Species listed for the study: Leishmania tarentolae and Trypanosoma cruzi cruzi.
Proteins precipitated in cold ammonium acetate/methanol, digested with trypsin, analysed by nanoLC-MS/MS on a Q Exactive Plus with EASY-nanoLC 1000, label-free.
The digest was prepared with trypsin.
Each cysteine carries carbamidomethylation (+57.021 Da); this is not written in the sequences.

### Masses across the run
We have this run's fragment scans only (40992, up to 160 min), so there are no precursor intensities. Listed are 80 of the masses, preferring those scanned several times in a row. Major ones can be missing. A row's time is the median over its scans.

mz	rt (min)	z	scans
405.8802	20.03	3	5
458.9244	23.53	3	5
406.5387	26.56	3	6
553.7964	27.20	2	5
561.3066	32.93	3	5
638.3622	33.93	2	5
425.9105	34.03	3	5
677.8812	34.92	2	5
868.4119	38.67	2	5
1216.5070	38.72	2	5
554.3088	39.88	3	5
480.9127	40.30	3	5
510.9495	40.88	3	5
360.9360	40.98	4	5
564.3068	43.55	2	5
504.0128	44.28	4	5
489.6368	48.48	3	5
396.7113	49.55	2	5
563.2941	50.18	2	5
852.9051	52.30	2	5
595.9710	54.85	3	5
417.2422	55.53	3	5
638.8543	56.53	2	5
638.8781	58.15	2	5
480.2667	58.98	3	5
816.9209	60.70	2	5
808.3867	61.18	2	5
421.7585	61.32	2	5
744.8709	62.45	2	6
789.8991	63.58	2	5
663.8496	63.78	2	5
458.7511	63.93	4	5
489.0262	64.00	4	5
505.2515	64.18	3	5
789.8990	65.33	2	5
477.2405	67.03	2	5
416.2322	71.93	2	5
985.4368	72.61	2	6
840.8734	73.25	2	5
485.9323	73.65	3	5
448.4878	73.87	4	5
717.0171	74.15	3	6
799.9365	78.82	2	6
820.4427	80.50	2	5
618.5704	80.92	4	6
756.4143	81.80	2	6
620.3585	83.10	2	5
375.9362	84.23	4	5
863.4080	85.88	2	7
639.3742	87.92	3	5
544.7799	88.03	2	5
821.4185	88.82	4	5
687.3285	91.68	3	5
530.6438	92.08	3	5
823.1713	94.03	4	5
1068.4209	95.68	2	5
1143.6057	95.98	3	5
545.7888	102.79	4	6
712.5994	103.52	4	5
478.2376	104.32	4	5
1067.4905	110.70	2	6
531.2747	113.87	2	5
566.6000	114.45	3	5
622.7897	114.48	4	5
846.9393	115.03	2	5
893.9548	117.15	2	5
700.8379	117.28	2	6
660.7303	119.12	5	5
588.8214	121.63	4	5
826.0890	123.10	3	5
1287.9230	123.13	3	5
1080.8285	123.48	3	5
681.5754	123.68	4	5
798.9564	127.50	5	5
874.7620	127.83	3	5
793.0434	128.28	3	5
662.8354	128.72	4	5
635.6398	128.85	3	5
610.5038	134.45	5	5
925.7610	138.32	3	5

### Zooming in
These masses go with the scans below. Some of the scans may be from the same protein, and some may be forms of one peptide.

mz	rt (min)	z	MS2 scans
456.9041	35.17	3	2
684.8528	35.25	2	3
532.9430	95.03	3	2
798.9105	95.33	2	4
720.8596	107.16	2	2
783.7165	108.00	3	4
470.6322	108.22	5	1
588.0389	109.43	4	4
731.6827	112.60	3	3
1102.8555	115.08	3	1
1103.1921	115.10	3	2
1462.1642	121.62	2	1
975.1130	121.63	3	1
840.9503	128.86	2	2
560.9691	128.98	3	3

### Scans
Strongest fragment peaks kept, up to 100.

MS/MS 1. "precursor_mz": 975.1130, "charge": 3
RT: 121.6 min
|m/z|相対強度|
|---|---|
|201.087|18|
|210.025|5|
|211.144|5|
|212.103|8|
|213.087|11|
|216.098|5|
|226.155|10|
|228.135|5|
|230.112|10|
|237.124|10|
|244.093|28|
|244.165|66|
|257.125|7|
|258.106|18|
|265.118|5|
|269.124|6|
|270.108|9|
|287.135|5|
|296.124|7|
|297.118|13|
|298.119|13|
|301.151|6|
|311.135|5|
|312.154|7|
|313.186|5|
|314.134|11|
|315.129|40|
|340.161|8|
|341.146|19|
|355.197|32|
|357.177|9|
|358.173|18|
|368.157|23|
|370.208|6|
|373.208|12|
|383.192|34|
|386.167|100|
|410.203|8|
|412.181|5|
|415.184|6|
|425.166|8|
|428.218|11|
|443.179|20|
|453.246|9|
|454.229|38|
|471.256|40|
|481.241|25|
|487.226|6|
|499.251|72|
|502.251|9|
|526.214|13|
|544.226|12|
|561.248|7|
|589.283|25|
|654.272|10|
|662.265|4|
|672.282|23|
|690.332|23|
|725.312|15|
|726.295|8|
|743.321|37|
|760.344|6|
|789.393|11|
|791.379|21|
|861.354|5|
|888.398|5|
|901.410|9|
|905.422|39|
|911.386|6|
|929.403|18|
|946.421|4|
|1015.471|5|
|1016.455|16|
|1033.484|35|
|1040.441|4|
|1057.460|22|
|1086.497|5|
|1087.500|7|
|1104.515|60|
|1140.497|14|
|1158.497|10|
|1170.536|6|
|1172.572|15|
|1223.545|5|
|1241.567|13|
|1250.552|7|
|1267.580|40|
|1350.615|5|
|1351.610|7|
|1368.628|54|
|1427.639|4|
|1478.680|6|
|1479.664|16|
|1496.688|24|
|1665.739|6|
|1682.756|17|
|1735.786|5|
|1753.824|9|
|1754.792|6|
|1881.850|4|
Interpretation: GGEAALPDTETQAWQTYAQNTTSEEPK - 0.99
Fragment matches:
244.17: y2
373.21: y3
502.25: y4
589.28: y5
690.33: y6
791.38: y7
905.42: y8
1033.48: y9
1104.52: y10
1267.58: y11
1368.63: y12
1496.69: y13
1682.76: y14
1881.85: y16
244.09: b3
315.13: b4
386.17: b5
499.25: b6
1170.54: b12
1241.57: b13
1427.64: b14
226.16: y2-H2O
355.20: y3-H2O
888.40: y8-NH3
1015.47: y9-H2O
1016.46: y9-NH3
1086.50: y10-H2O
1087.50: y10-NH3
1250.55: y11-NH3
1350.62: y12-H2O
1351.61: y12-NH3
1478.68: y13-H2O
1479.66: y13-NH3
1665.74: y14-NH3
1735.79: y15-H2O
297.12: b4-H2O
368.16: b5-H2O
481.24: b6-H2O
1223.55: b13-H2O
216.10: a3
287.14: a4
358.17: a5
471.26: a6
201.09: int. EA
211.14: int. LP
212.10: int. TQ-H2O
213.09: int. PD
230.11: int. TQ
237.12: int. TY-CO
265.12: int. TY
296.12: int. PDT-H2O
301.15: int. TQA
314.13: int. PDT
443.18: int. PDTE
487.23: int. TQAW
544.23: int. PDTET
672.28: int. PDTETQ

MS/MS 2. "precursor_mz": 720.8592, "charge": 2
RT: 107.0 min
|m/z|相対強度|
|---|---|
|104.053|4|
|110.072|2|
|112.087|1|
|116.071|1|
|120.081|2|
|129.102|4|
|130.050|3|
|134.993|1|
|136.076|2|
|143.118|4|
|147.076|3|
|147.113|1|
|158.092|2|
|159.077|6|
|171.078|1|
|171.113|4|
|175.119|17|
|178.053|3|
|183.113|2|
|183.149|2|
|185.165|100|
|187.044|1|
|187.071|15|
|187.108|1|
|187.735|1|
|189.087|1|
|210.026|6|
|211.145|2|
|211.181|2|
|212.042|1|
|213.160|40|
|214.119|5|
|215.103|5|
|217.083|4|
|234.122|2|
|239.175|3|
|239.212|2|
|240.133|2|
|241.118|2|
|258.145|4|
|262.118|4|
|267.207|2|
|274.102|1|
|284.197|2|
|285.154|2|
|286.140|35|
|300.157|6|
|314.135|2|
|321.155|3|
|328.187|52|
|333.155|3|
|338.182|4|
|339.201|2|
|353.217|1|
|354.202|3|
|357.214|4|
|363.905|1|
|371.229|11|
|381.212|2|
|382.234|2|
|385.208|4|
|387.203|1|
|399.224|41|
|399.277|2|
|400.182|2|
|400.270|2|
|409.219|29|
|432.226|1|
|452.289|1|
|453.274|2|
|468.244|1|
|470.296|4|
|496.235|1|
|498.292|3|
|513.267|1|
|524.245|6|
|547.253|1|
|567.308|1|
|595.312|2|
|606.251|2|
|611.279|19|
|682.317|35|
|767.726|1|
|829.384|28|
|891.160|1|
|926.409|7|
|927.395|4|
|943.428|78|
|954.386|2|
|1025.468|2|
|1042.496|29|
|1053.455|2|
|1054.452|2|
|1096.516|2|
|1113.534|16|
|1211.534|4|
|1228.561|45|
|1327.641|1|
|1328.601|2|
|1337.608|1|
Interpretation: LVDAVNFASDAYR - 0.99
Fragment matches:
175.12: y1
338.18: y2
409.22: y3
524.25: y4
611.28: y5
682.32: y6
829.38: y7
943.43: y8
1042.50: y9
1113.53: y10
1228.56: y11
1327.64: y12
213.16: b2
328.19: b3
399.22: b4
498.29: b5
158.09: y1-NH3
321.16: y2-NH3
926.41: y8-NH3
1025.47: y9-NH3
1096.52: y10-NH3
1211.53: y11-NH3
381.21: b4-H2O
595.31: b6-NH3
185.17: a2
371.23: a4
470.30: a5
143.12: int. AV-CO
159.08: int. AS
171.11: int. AV
187.07: int. DA
187.11: int. VD-CO
214.12: int. VN
215.10: int. VD
234.12: int. NF-CO
262.12: int. NF
274.10: int. ASD
285.15: int. AVN
286.14: int. VDA
333.16: int. NFA
385.21: int. VDAV
400.18: int. DAVN
432.23: int. AVNF
112.09: imm. R-NH3
120.08: imm. F
136.08: imm. Y

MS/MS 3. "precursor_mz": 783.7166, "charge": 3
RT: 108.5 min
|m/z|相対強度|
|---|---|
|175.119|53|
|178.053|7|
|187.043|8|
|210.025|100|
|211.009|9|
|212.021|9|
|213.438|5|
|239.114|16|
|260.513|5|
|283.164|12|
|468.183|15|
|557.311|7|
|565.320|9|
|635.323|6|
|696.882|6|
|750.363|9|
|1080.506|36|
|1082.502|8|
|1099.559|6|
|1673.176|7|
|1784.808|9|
Interpretation: HTNDERLVDAVNFASDAYRR - 0.90
Fragment matches:
175.12: y1
565.32: y4
283.16: y4 2+
635.32: y11 2+
239.11: b2
468.18: b4
1080.51: b9
1784.81: b16
1082.50: y9-NH3

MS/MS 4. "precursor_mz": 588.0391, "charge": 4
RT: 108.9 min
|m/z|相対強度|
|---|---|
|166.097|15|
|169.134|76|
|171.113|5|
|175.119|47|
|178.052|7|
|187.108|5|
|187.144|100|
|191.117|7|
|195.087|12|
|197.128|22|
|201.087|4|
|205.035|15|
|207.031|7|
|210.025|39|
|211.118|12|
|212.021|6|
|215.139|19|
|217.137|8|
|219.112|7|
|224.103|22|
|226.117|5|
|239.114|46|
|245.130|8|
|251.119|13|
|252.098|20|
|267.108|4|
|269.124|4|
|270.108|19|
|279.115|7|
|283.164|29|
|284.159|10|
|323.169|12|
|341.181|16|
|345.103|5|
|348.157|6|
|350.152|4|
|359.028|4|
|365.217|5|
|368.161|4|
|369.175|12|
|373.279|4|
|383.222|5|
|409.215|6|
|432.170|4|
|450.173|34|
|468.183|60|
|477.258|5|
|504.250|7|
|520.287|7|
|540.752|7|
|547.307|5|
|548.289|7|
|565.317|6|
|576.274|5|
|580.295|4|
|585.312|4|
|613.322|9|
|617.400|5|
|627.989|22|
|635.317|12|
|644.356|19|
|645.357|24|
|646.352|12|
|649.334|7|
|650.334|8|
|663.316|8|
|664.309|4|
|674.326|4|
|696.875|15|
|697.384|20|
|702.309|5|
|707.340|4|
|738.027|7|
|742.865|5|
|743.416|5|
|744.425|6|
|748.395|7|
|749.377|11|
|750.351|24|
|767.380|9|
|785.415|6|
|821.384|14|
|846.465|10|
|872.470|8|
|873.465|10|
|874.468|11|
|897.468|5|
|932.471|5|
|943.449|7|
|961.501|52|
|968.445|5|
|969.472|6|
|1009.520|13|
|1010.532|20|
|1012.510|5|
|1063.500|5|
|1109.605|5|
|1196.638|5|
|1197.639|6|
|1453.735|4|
Same neutral mass as scan 3, in a different charge state and at about the same time. Recurring here: that scan's b2, b4, y1, y4, y4 2+ and y11 2+.
Interpretation: HTNDERLVDAVNFASDAYRR - 0.90
Fragment matches:
175.12: y1
565.32: y4
283.16: y4 2+
767.38: y6
635.32: y11 2+
627.99: y16 3+
738.03: y19 3+
239.11: b2
468.18: b4
540.75: b9 2+
576.27: b10 2+
477.26: y3-NH3
547.31: y4-H2O
548.29: y4-NH3
663.32: y5-NH3
749.38: y6-H2O
750.35: y6-NH3
821.38: y7-NH3
968.45: y8-NH3
932.47: y16-H2O 2+
450.17: b4-H2O
368.16: b6-H2O 2+
674.33: b12-NH3 2+
211.12: a2

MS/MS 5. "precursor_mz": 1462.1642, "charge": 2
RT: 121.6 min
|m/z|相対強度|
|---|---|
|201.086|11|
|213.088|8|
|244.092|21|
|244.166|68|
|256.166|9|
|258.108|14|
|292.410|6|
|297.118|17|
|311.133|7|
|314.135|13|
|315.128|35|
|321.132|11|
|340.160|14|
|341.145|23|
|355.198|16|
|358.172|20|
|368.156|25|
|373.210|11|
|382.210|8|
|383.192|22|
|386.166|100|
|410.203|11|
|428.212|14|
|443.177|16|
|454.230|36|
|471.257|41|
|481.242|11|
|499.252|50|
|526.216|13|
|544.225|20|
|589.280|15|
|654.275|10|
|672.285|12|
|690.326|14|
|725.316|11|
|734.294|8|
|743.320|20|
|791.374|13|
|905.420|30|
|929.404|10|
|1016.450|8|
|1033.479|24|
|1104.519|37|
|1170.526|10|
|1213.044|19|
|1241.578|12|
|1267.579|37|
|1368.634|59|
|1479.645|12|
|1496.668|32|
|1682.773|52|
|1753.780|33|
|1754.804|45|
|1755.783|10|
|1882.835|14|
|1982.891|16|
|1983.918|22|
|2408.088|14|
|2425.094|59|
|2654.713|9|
Same neutral mass as scan 1, in a different charge state and at about the same time. Recurring here: that scan's y7, y8, y9, y10, y11, y12, y13 and y14.
Interpretation: GGEAALPDTETQAWQTYAQNTTSEEPK - 0.99
Fragment matches:
244.17: y2
373.21: y3
589.28: y5
690.33: y6
791.37: y7
905.42: y8
1033.48: y9
1104.52: y10
1267.58: y11
1368.63: y12
1496.67: y13
1682.77: y14
1753.78: y15
1982.89: y17
2425.09: y21
1213.04: y21 2+
244.09: b3
315.13: b4
386.17: b5
499.25: b6
1170.53: b12
1241.58: b13
355.20: y3-H2O
1016.45: y9-NH3
1479.65: y13-NH3
2408.09: y21-NH3
297.12: b4-H2O
368.16: b5-H2O
481.24: b6-H2O
358.17: a5
471.26: a6
201.09: int. EA
213.09: int. PD
256.17: int. AAL
258.11: int. GEA
314.14: int. PDT
443.18: int. PDTE
544.23: int. PDTET
672.29: int. PDTETQ

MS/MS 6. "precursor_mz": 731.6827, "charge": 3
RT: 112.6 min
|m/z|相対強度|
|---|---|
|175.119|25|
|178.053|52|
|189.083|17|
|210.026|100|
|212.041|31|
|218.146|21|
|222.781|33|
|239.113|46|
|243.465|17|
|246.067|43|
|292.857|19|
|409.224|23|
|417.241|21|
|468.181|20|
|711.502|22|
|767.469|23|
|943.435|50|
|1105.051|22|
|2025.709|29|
Against scan 4, the neutral mass is about 156.10 Da lighter. The peaks in common include scan 4's b2, b4 and y1. Moved by the same mass: scan 4's y4 to 409.22 (y3 here).
Interpretation: HTNDERLVDAVNFASDAYR - 0.90
Fragment matches:
175.12: y1
409.22: y3
943.44: y8
239.11: b2
468.18: b4

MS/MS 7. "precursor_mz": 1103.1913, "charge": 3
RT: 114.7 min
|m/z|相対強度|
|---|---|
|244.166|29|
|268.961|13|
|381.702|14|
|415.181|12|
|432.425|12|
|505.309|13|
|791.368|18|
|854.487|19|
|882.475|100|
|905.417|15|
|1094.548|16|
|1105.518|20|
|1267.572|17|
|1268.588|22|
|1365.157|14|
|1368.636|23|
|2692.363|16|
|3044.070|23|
Interpretation: NLRGGEAALPDTETQAWQTYAQNTTSEEPK via the M+1 peak - 0.60
Fragment matches:
244.17: y2
791.37: y7
905.42: y8
1267.57: y11
1368.64: y12
882.48: b9
1094.55: b11

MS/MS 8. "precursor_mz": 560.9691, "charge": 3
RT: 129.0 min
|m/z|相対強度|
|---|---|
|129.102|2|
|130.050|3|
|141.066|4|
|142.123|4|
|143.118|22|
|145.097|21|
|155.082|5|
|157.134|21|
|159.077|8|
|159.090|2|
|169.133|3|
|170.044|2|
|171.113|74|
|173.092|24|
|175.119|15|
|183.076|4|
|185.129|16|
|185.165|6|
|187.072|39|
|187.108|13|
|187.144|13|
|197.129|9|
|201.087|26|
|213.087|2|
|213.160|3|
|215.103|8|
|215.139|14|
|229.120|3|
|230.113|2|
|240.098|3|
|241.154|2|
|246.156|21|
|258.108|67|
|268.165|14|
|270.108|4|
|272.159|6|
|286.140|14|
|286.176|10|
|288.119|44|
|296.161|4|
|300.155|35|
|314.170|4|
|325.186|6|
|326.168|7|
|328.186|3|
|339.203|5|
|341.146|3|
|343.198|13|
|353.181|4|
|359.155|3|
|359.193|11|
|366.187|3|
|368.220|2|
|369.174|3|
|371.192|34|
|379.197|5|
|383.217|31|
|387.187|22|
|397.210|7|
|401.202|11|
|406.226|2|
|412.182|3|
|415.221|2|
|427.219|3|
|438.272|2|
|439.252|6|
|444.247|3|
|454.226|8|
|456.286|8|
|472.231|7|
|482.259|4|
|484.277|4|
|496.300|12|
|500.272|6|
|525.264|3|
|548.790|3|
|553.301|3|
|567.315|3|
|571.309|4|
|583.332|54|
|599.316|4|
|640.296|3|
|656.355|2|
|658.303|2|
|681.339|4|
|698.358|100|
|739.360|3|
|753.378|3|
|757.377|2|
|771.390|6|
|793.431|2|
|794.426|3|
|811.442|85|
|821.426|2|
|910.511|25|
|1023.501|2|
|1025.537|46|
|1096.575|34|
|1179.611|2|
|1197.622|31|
Interpretation: LGEALTADVIDSLHAR - 0.99
Fragment matches:
175.12: y1
246.16: y2
383.22: y3
496.30: y4
583.33: y5
698.36: y6
811.44: y7
406.23: y7 2+
910.51: y8
1025.54: y9
1096.58: y10
548.79: y10 2+
1197.62: y11
599.32: y11 2+
171.11: b2
300.16: b3
371.19: b4
484.28: b5
771.39: b8
366.19: y3-NH3
793.43: y7-H2O
1179.61: y11-H2O
353.18: b4-H2O
567.32: b6-H2O
753.38: b8-H2O
143.12: a2
272.16: a3
343.20: a4
145.10: int. TA-CO
155.08: int. TA-H2O
157.13: int. AL-CO
159.08: int. GE-CO
173.09: int. TA
183.08: int. EA-H2O
185.13: int. AL
185.17: int. VI-CO
187.07: int. GE
187.11: int. DV-CO
187.14: int. LT-CO
197.13: int. LT-H2O
201.09: int. EA
213.16: int. VI
215.10: int. DV
215.14: int. LT
229.12: int. ID
240.10: int. GEA-H2O
258.11: int. GEA
268.17: int. ALT-H2O
270.11: int. TAD-H2O
286.14: int. ADV
286.18: int. ALT
288.12: int. TAD
296.16: int. EAL-H2O
314.17: int. EAL
328.19: int. DVI
387.19: int. TADV
401.20: int. LTAD
415.22: int. EALT

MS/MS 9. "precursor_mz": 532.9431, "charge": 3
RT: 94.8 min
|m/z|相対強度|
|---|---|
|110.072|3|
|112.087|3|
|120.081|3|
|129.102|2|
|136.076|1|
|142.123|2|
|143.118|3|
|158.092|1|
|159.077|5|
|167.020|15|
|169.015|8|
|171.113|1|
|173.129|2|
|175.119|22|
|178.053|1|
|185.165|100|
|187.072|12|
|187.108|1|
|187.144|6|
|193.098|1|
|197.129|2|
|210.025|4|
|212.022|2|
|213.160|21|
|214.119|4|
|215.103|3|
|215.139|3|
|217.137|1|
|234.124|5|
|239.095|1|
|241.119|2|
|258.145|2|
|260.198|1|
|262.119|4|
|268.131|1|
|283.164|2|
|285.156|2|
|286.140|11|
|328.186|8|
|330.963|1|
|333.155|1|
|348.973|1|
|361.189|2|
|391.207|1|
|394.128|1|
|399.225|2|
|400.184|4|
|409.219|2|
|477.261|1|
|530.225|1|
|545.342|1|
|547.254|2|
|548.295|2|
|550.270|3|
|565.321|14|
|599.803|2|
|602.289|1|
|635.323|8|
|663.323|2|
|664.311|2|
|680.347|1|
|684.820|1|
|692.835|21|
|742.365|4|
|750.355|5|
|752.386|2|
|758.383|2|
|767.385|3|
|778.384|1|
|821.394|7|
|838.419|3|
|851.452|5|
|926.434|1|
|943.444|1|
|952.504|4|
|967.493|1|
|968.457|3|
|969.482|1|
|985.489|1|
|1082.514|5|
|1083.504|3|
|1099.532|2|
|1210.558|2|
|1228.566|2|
Compared with scan 2, the neutral mass is about 156.10 Da heavier. Shared peaks include that scan's b2, b3, b4 and y1. Shifted by that mass: that scan's y3 to 565.32 (y4 here), y4 to 680.35 (y5 here), y5 to 767.39 (y6 here), y6 to 838.42 (y7 here), y7 to 985.49 (y8 here).
Interpretation: LVDAVNFASDAYRR - 0.99
Fragment matches:
175.12: y1
565.32: y4
283.16: y4 2+
680.35: y5
767.39: y6
838.42: y7
985.49: y8
1099.53: y9
550.27: y9 2+
599.80: y10 2+
635.32: y11 2+
692.84: y12 2+
742.37: y13 2+
213.16: b2
328.19: b3
399.23: b4
158.09: y1-NH3
477.26: y3-NH3
548.30: y4-NH3
663.32: y5-NH3
750.36: y6-NH3
821.39: y7-NH3
968.46: y8-NH3
1082.51: y9-NH3
185.17: a2
143.12: int. AV-CO
159.08: int. AS
171.11: int. AV
187.07: int. DA
187.11: int. VD-CO
214.12: int. VN
215.10: int. VD
234.12: int. NF-CO
262.12: int. NF
285.16: int. AVN
286.14: int. VDA
333.16: int. NFA
361.19: int. VNF
391.21: int. AYR
400.18: int. DAVN
112.09: imm. R-NH3
120.08: imm. F
136.08: imm. Y

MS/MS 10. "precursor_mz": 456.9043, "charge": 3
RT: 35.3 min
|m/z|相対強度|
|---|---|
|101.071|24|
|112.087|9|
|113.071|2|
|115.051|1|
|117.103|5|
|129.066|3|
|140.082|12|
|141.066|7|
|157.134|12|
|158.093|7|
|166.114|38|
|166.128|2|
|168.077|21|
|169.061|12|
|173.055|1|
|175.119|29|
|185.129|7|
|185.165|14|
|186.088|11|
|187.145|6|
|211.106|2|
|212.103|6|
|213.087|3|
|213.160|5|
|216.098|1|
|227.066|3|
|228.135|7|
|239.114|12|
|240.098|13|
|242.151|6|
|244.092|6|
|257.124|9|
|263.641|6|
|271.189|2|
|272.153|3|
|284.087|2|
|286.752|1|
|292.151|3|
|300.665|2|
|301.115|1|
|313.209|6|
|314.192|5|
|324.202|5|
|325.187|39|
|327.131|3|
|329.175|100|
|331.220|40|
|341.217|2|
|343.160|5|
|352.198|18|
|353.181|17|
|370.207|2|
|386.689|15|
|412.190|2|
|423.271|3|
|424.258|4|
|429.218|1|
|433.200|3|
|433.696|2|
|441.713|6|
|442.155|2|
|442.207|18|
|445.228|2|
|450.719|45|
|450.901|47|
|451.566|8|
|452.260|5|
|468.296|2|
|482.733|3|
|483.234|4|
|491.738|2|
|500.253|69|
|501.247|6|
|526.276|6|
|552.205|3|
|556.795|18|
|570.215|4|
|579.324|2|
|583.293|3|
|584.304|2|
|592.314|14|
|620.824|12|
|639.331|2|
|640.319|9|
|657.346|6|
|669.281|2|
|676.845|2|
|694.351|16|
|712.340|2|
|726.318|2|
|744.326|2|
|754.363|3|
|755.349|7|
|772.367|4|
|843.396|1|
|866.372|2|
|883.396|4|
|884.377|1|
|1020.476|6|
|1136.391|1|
Interpretation: QGALVQDGGPDRR - 0.99
Fragment matches:
175.12: y1
331.22: y2
166.11: y2 2+
272.15: y4 2+
300.67: y5 2+
657.35: y6
329.18: y6 2+
772.37: y7
386.69: y7 2+
450.72: y8 2+
500.25: y9 2+
556.80: y10 2+
592.31: y11 2+
620.82: y12 2+
186.09: b2
257.12: b3
370.21: b4
313.21: y2-H2O
314.19: y2-NH3
429.22: y3-NH3
526.28: y4-NH3
263.64: y4-NH3 2+
583.29: y5-NH3
292.15: y5-NH3 2+
639.33: y6-H2O
640.32: y6-NH3
754.36: y7-H2O
755.35: y7-NH3
883.40: y8-NH3
441.71: y8-H2O 2+
442.21: y8-NH3 2+
491.74: y9-NH3 2+
168.08: b2-H2O
169.06: b2-NH3
239.11: b3-H2O
240.10: b3-NH3
352.20: b4-H2O
353.18: b4-NH3
579.32: b6-H2O
694.35: b7-H2O
1020.48: b11-H2O
101.07: a1
158.09: a2
450.90: precursor-H2O 3+
115.05: int. GG
129.07: int. GA
157.13: int. AL-CO
173.06: int. DG
185.13: int. AL
185.17: int. LV-CO
212.10: int. GGP
213.09: int. PD
213.16: int. LV
216.10: int. QD-CO
228.14: int. VQ
242.15: int. GAL
244.09: int. QD
301.12: int. QDG
327.13: int. DGGP
341.22: int. LVQ
343.16: int. VQD
112.09: imm. R-NH3

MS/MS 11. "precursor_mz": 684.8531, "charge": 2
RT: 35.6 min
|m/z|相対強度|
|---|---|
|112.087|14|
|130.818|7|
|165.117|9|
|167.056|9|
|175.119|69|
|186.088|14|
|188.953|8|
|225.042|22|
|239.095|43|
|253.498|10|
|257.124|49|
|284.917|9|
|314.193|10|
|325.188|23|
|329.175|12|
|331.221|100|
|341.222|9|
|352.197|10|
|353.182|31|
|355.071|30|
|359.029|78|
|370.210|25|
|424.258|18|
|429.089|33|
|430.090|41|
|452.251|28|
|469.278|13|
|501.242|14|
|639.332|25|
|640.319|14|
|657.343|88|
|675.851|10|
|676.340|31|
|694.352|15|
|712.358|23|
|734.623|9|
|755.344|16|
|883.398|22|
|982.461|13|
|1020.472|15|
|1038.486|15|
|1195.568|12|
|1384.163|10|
Same neutral mass as scan 10, in a different charge state and at about the same time. The peaks in common include that scan's b2, b3, b4, y1, y2, y6 and y6 2+.
Interpretation: QGALVQDGGPDRR - 0.99
Fragment matches:
175.12: y1
331.22: y2
657.34: y6
329.18: y6 2+
186.09: b2
257.12: b3
370.21: b4
469.28: b5
712.36: b7
1038.49: b11
314.19: y2-NH3
639.33: y6-H2O
640.32: y6-NH3
755.34: y7-NH3
883.40: y8-NH3
352.20: b4-H2O
353.18: b4-NH3
452.25: b5-NH3
694.35: b7-H2O
1020.47: b11-H2O
675.85: precursor-H2O 2+
676.34: precursor-NH3 2+
112.09: imm. R-NH3

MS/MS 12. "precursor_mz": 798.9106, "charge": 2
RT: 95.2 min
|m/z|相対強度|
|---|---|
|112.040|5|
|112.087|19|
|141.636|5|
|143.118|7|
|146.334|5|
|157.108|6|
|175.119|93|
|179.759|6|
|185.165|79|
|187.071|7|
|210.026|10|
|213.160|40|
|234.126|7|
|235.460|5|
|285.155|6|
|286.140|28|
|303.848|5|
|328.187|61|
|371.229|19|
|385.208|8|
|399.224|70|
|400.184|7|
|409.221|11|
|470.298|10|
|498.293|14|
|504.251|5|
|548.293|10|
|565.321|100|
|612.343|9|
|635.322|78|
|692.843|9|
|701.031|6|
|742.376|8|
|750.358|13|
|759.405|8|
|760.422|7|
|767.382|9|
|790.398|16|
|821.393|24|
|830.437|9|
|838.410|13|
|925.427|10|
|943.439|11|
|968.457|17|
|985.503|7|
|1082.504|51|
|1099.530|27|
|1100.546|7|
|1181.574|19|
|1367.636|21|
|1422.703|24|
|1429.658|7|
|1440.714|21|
Same neutral mass as scan 9, at another charge and at about the same time. Shared peaks include that scan's b4, y1, y4, y6, y7, y9, y11 2+ and y13 2+.
Interpretation: LVDAVNFASDAYRR - 0.99
Fragment matches:
175.12: y1
565.32: y4
767.38: y6
838.41: y7
1099.53: y9
635.32: y11 2+
742.38: y13 2+
213.16: b2
328.19: b3
399.22: b4
498.29: b5
612.34: b6
759.41: b7
830.44: b8
1422.70: b13
157.11: y1-H2O
548.29: y4-NH3
750.36: y6-NH3
821.39: y7-NH3
968.46: y8-NH3
1082.50: y9-NH3
1181.57: y10-NH3
1367.64: y12-NH3
185.17: a2
371.23: a4
470.30: a5
790.40: precursor-NH3 2+
187.07: int. DA
285.16: int. AVN
286.14: int. VDA
385.21: int. VDAV
400.18: int. DAVN
112.09: imm. R-NH3

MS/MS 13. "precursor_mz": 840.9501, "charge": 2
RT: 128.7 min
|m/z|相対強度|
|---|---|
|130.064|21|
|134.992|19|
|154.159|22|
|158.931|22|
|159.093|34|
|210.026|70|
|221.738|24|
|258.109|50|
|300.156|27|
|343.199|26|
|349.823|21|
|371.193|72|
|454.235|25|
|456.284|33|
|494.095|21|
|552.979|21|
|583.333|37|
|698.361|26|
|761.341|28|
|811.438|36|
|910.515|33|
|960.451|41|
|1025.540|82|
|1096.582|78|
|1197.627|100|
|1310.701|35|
The same neutral mass as scan 8, in a different charge state and at about the same time. Shared peaks include that scan's b4, y5, y6, y7, y8, y9, y10 and y11.
Interpretation: LGEALTADVIDSLHAR - 0.99
Fragment matches:
583.33: y5
698.36: y6
811.44: y7
910.52: y8
1025.54: y9
1096.58: y10
1197.63: y11
1310.70: y12
300.16: b3
371.19: b4
343.20: a4
258.11: int. GEA

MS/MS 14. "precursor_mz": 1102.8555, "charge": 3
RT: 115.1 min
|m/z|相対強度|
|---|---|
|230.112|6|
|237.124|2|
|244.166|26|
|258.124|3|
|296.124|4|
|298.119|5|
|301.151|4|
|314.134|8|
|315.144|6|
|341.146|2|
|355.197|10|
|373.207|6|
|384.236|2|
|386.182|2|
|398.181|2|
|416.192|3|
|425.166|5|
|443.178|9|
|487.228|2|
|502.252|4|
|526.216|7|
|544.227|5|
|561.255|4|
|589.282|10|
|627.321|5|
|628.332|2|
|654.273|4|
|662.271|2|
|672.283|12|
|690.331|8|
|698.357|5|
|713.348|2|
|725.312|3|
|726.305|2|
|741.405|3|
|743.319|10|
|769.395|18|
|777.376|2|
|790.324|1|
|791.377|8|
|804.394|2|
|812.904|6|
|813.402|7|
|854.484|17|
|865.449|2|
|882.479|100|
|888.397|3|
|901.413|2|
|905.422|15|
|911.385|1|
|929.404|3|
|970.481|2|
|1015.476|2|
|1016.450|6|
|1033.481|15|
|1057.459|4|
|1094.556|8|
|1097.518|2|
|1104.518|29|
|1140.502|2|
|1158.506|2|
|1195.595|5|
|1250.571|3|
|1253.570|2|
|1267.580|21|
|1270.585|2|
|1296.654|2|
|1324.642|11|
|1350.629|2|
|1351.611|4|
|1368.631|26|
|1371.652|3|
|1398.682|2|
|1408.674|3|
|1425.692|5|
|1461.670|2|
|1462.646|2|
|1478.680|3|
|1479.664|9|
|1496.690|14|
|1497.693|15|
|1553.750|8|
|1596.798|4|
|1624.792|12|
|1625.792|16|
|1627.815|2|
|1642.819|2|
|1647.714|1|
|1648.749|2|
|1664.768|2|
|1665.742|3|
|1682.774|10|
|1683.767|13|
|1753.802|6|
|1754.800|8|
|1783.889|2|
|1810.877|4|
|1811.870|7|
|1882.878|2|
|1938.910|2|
Relative to scan 1, the neutral mass is about 383.23 Da heavier. The peaks in common include scan 1's y7, y8, y9, y10, y11, y12, y13 and y14. Shifted by that mass: scan 1's b3 to 627.32 (b6 here), b4 to 698.36 (b7 here), b5 to 769.40 (b8 here), b6 to 882.48 (b9 here), b12 to 1553.75 (b15 here).
Interpretation: NLRGGEAALPDTETQAWQTYAQNTTSEEPK - 0.99
Fragment matches:
244.17: y2
373.21: y3
502.25: y4
589.28: y5
690.33: y6
791.38: y7
905.42: y8
1033.48: y9
1104.52: y10
1267.58: y11
1368.63: y12
1496.69: y13
1682.77: y14
1753.80: y15
384.24: b3
627.32: b6
698.36: b7
769.40: b8
882.48: b9
1094.56: b11
1195.60: b12
1324.64: b13
1425.69: b14
713.35: b14 2+
1553.75: b15
777.38: b15 2+
1624.79: b16
812.90: b16 2+
1810.88: b17
1938.91: b18
355.20: y3-H2O
888.40: y8-NH3
1015.48: y9-H2O
1016.45: y9-NH3
1250.57: y11-NH3
1350.63: y12-H2O
1351.61: y12-NH3
1478.68: y13-H2O
1479.66: y13-NH3
1664.77: y14-H2O
1665.74: y14-NH3
865.45: b9-NH3
1408.67: b14-NH3
804.39: b16-NH3 2+
741.41: a8
854.48: a9
1296.65: a13
1596.80: a16
230.11: int. TQ
258.12: int. AW
296.12: int. PDT-H2O
301.15: int. TQA
314.13: int. PDT
315.14: int. WQ
386.18: int. QAW
398.18: int. WQT-H2O
416.19: int. WQT
443.18: int. PDTE
487.23: int. TQAW
544.23: int. PDTET
672.28: int. PDTETQ
813.40: b16 2+ M+1
1497.69: y13 M+1
1625.79: b16 M+1
1683.77: y14 M+1
1754.80: y15 M+1
1811.87: b17 M+1

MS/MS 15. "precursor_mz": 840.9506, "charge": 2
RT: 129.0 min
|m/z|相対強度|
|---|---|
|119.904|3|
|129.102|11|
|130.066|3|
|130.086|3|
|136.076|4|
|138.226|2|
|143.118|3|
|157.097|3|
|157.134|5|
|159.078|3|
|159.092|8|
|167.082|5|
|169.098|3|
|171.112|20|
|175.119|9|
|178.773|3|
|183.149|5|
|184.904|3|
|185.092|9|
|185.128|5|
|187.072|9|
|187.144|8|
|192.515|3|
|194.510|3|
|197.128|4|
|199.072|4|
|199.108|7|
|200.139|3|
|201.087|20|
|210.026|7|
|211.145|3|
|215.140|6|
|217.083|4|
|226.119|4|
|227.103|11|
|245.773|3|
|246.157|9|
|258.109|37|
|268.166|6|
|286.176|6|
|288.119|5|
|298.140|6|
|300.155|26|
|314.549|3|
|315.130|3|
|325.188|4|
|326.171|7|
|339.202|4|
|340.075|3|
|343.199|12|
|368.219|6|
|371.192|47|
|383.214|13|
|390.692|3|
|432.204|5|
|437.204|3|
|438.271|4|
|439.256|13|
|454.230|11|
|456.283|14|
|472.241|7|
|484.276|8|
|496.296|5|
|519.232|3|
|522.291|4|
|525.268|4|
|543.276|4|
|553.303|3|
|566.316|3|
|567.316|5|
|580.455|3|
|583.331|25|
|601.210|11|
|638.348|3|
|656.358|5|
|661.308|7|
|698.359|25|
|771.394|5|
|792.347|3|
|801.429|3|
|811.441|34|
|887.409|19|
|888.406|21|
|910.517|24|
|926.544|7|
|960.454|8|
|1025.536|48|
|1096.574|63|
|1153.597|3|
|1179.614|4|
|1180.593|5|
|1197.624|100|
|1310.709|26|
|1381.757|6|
Same precursor as scan 13 and at about the same time. The peaks in common include that scan's y5, y6, y7, y8, y9, y10, y11 and y12.
Interpretation: LGEALTADVIDSLHAR - 0.99
Fragment matches:
175.12: y1
246.16: y2
383.21: y3
496.30: y4
583.33: y5
698.36: y6
811.44: y7
910.52: y8
1025.54: y9
1096.57: y10
1197.62: y11
1310.71: y12
1381.76: y13
171.11: b2
300.16: b3
371.19: b4
484.28: b5
656.36: b7
771.39: b8
1179.61: y11-H2O
1180.59: y11-NH3
567.32: b6-H2O
638.35: b7-H2O
143.12: a2
343.20: a4
456.28: a5
157.13: int. AL-CO
159.08: int. GE-CO
185.13: int. AL
187.07: int. GE
187.14: int. LT-CO
197.13: int. LT-H2O
201.09: int. EA
215.14: int. LT
258.11: int. GEA
268.17: int. ALT-H2O
286.18: int. ALT
288.12: int. TAD

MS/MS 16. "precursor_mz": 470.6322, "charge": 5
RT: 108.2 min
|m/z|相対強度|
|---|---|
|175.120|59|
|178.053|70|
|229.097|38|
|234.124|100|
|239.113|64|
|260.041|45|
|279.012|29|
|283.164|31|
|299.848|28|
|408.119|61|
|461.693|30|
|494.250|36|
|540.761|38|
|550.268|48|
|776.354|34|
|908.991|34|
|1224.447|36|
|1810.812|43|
Same neutral mass as scan 4, in a different charge state. Shared peaks include scan 4's b2, b9 2+, y1 and y4 2+.
Interpretation: HTNDERLVDAVNFASDAYRR - 0.90
Fragment matches:
175.12: y1
283.16: y4 2+
550.27: y9 2+
239.11: b2
540.76: b9 2+

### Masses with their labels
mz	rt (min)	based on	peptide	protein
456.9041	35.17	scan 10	QGALVQDGGPDRR	Uncharacterized protein (A0A640KKQ5)
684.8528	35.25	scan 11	QGALVQDGGPDRR	Uncharacterized protein (A0A640KKQ5)
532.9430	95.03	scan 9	LVDAVNFASDAYRR	Uncharacterized protein (A0A640KKQ5)
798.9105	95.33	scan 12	LVDAVNFASDAYRR	Uncharacterized protein (A0A640KKQ5)
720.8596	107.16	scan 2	LVDAVNFASDAYR	Uncharacterized protein (A0A640KKQ5)
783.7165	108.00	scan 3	HTNDERLVDAVNFASDAYRR	Uncharacterized protein (A0A640KKQ5)
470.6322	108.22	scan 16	HTNDERLVDAVNFASDAYRR	Uncharacterized protein (A0A640KKQ5)
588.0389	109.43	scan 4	HTNDERLVDAVNFASDAYRR	Uncharacterized protein (A0A640KKQ5)
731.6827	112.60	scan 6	HTNDERLVDAVNFASDAYR	Uncharacterized protein (A0A640KKQ5)
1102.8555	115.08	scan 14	NLRGGEAALPDTETQAWQTYAQNTTSEEPK	Uncharacterized protein (A0A640KKQ5)
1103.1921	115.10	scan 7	NLRGGEAALPDTETQAWQTYAQNTTSEEPK via the M+1 peak (uncertain)	Uncharacterized protein (A0A640KKQ5), if the peptide is right
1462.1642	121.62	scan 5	GGEAALPDTETQAWQTYAQNTTSEEPK	Uncharacterized protein (A0A640KKQ5)
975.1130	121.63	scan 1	GGEAALPDTETQAWQTYAQNTTSEEPK	Uncharacterized protein (A0A640KKQ5)
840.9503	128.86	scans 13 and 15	LGEALTADVIDSLHAR	Uncharacterized protein (A0A640KKQ5)
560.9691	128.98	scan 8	LGEALTADVIDSLHAR	Uncharacterized protein (A0A640KKQ5)

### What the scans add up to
- Scans 1, 2, 3, 4, 5, 6, 8, 9, 10, 11, 12, 13, 14, 15 and 16: 8 peptides of Uncharacterized protein (LtaPh_2719700, A0A640KKQ5). These scans cover residues 364-409, 430-442 and 447-466 of its 1249 residues. Scan 7 may belong here too.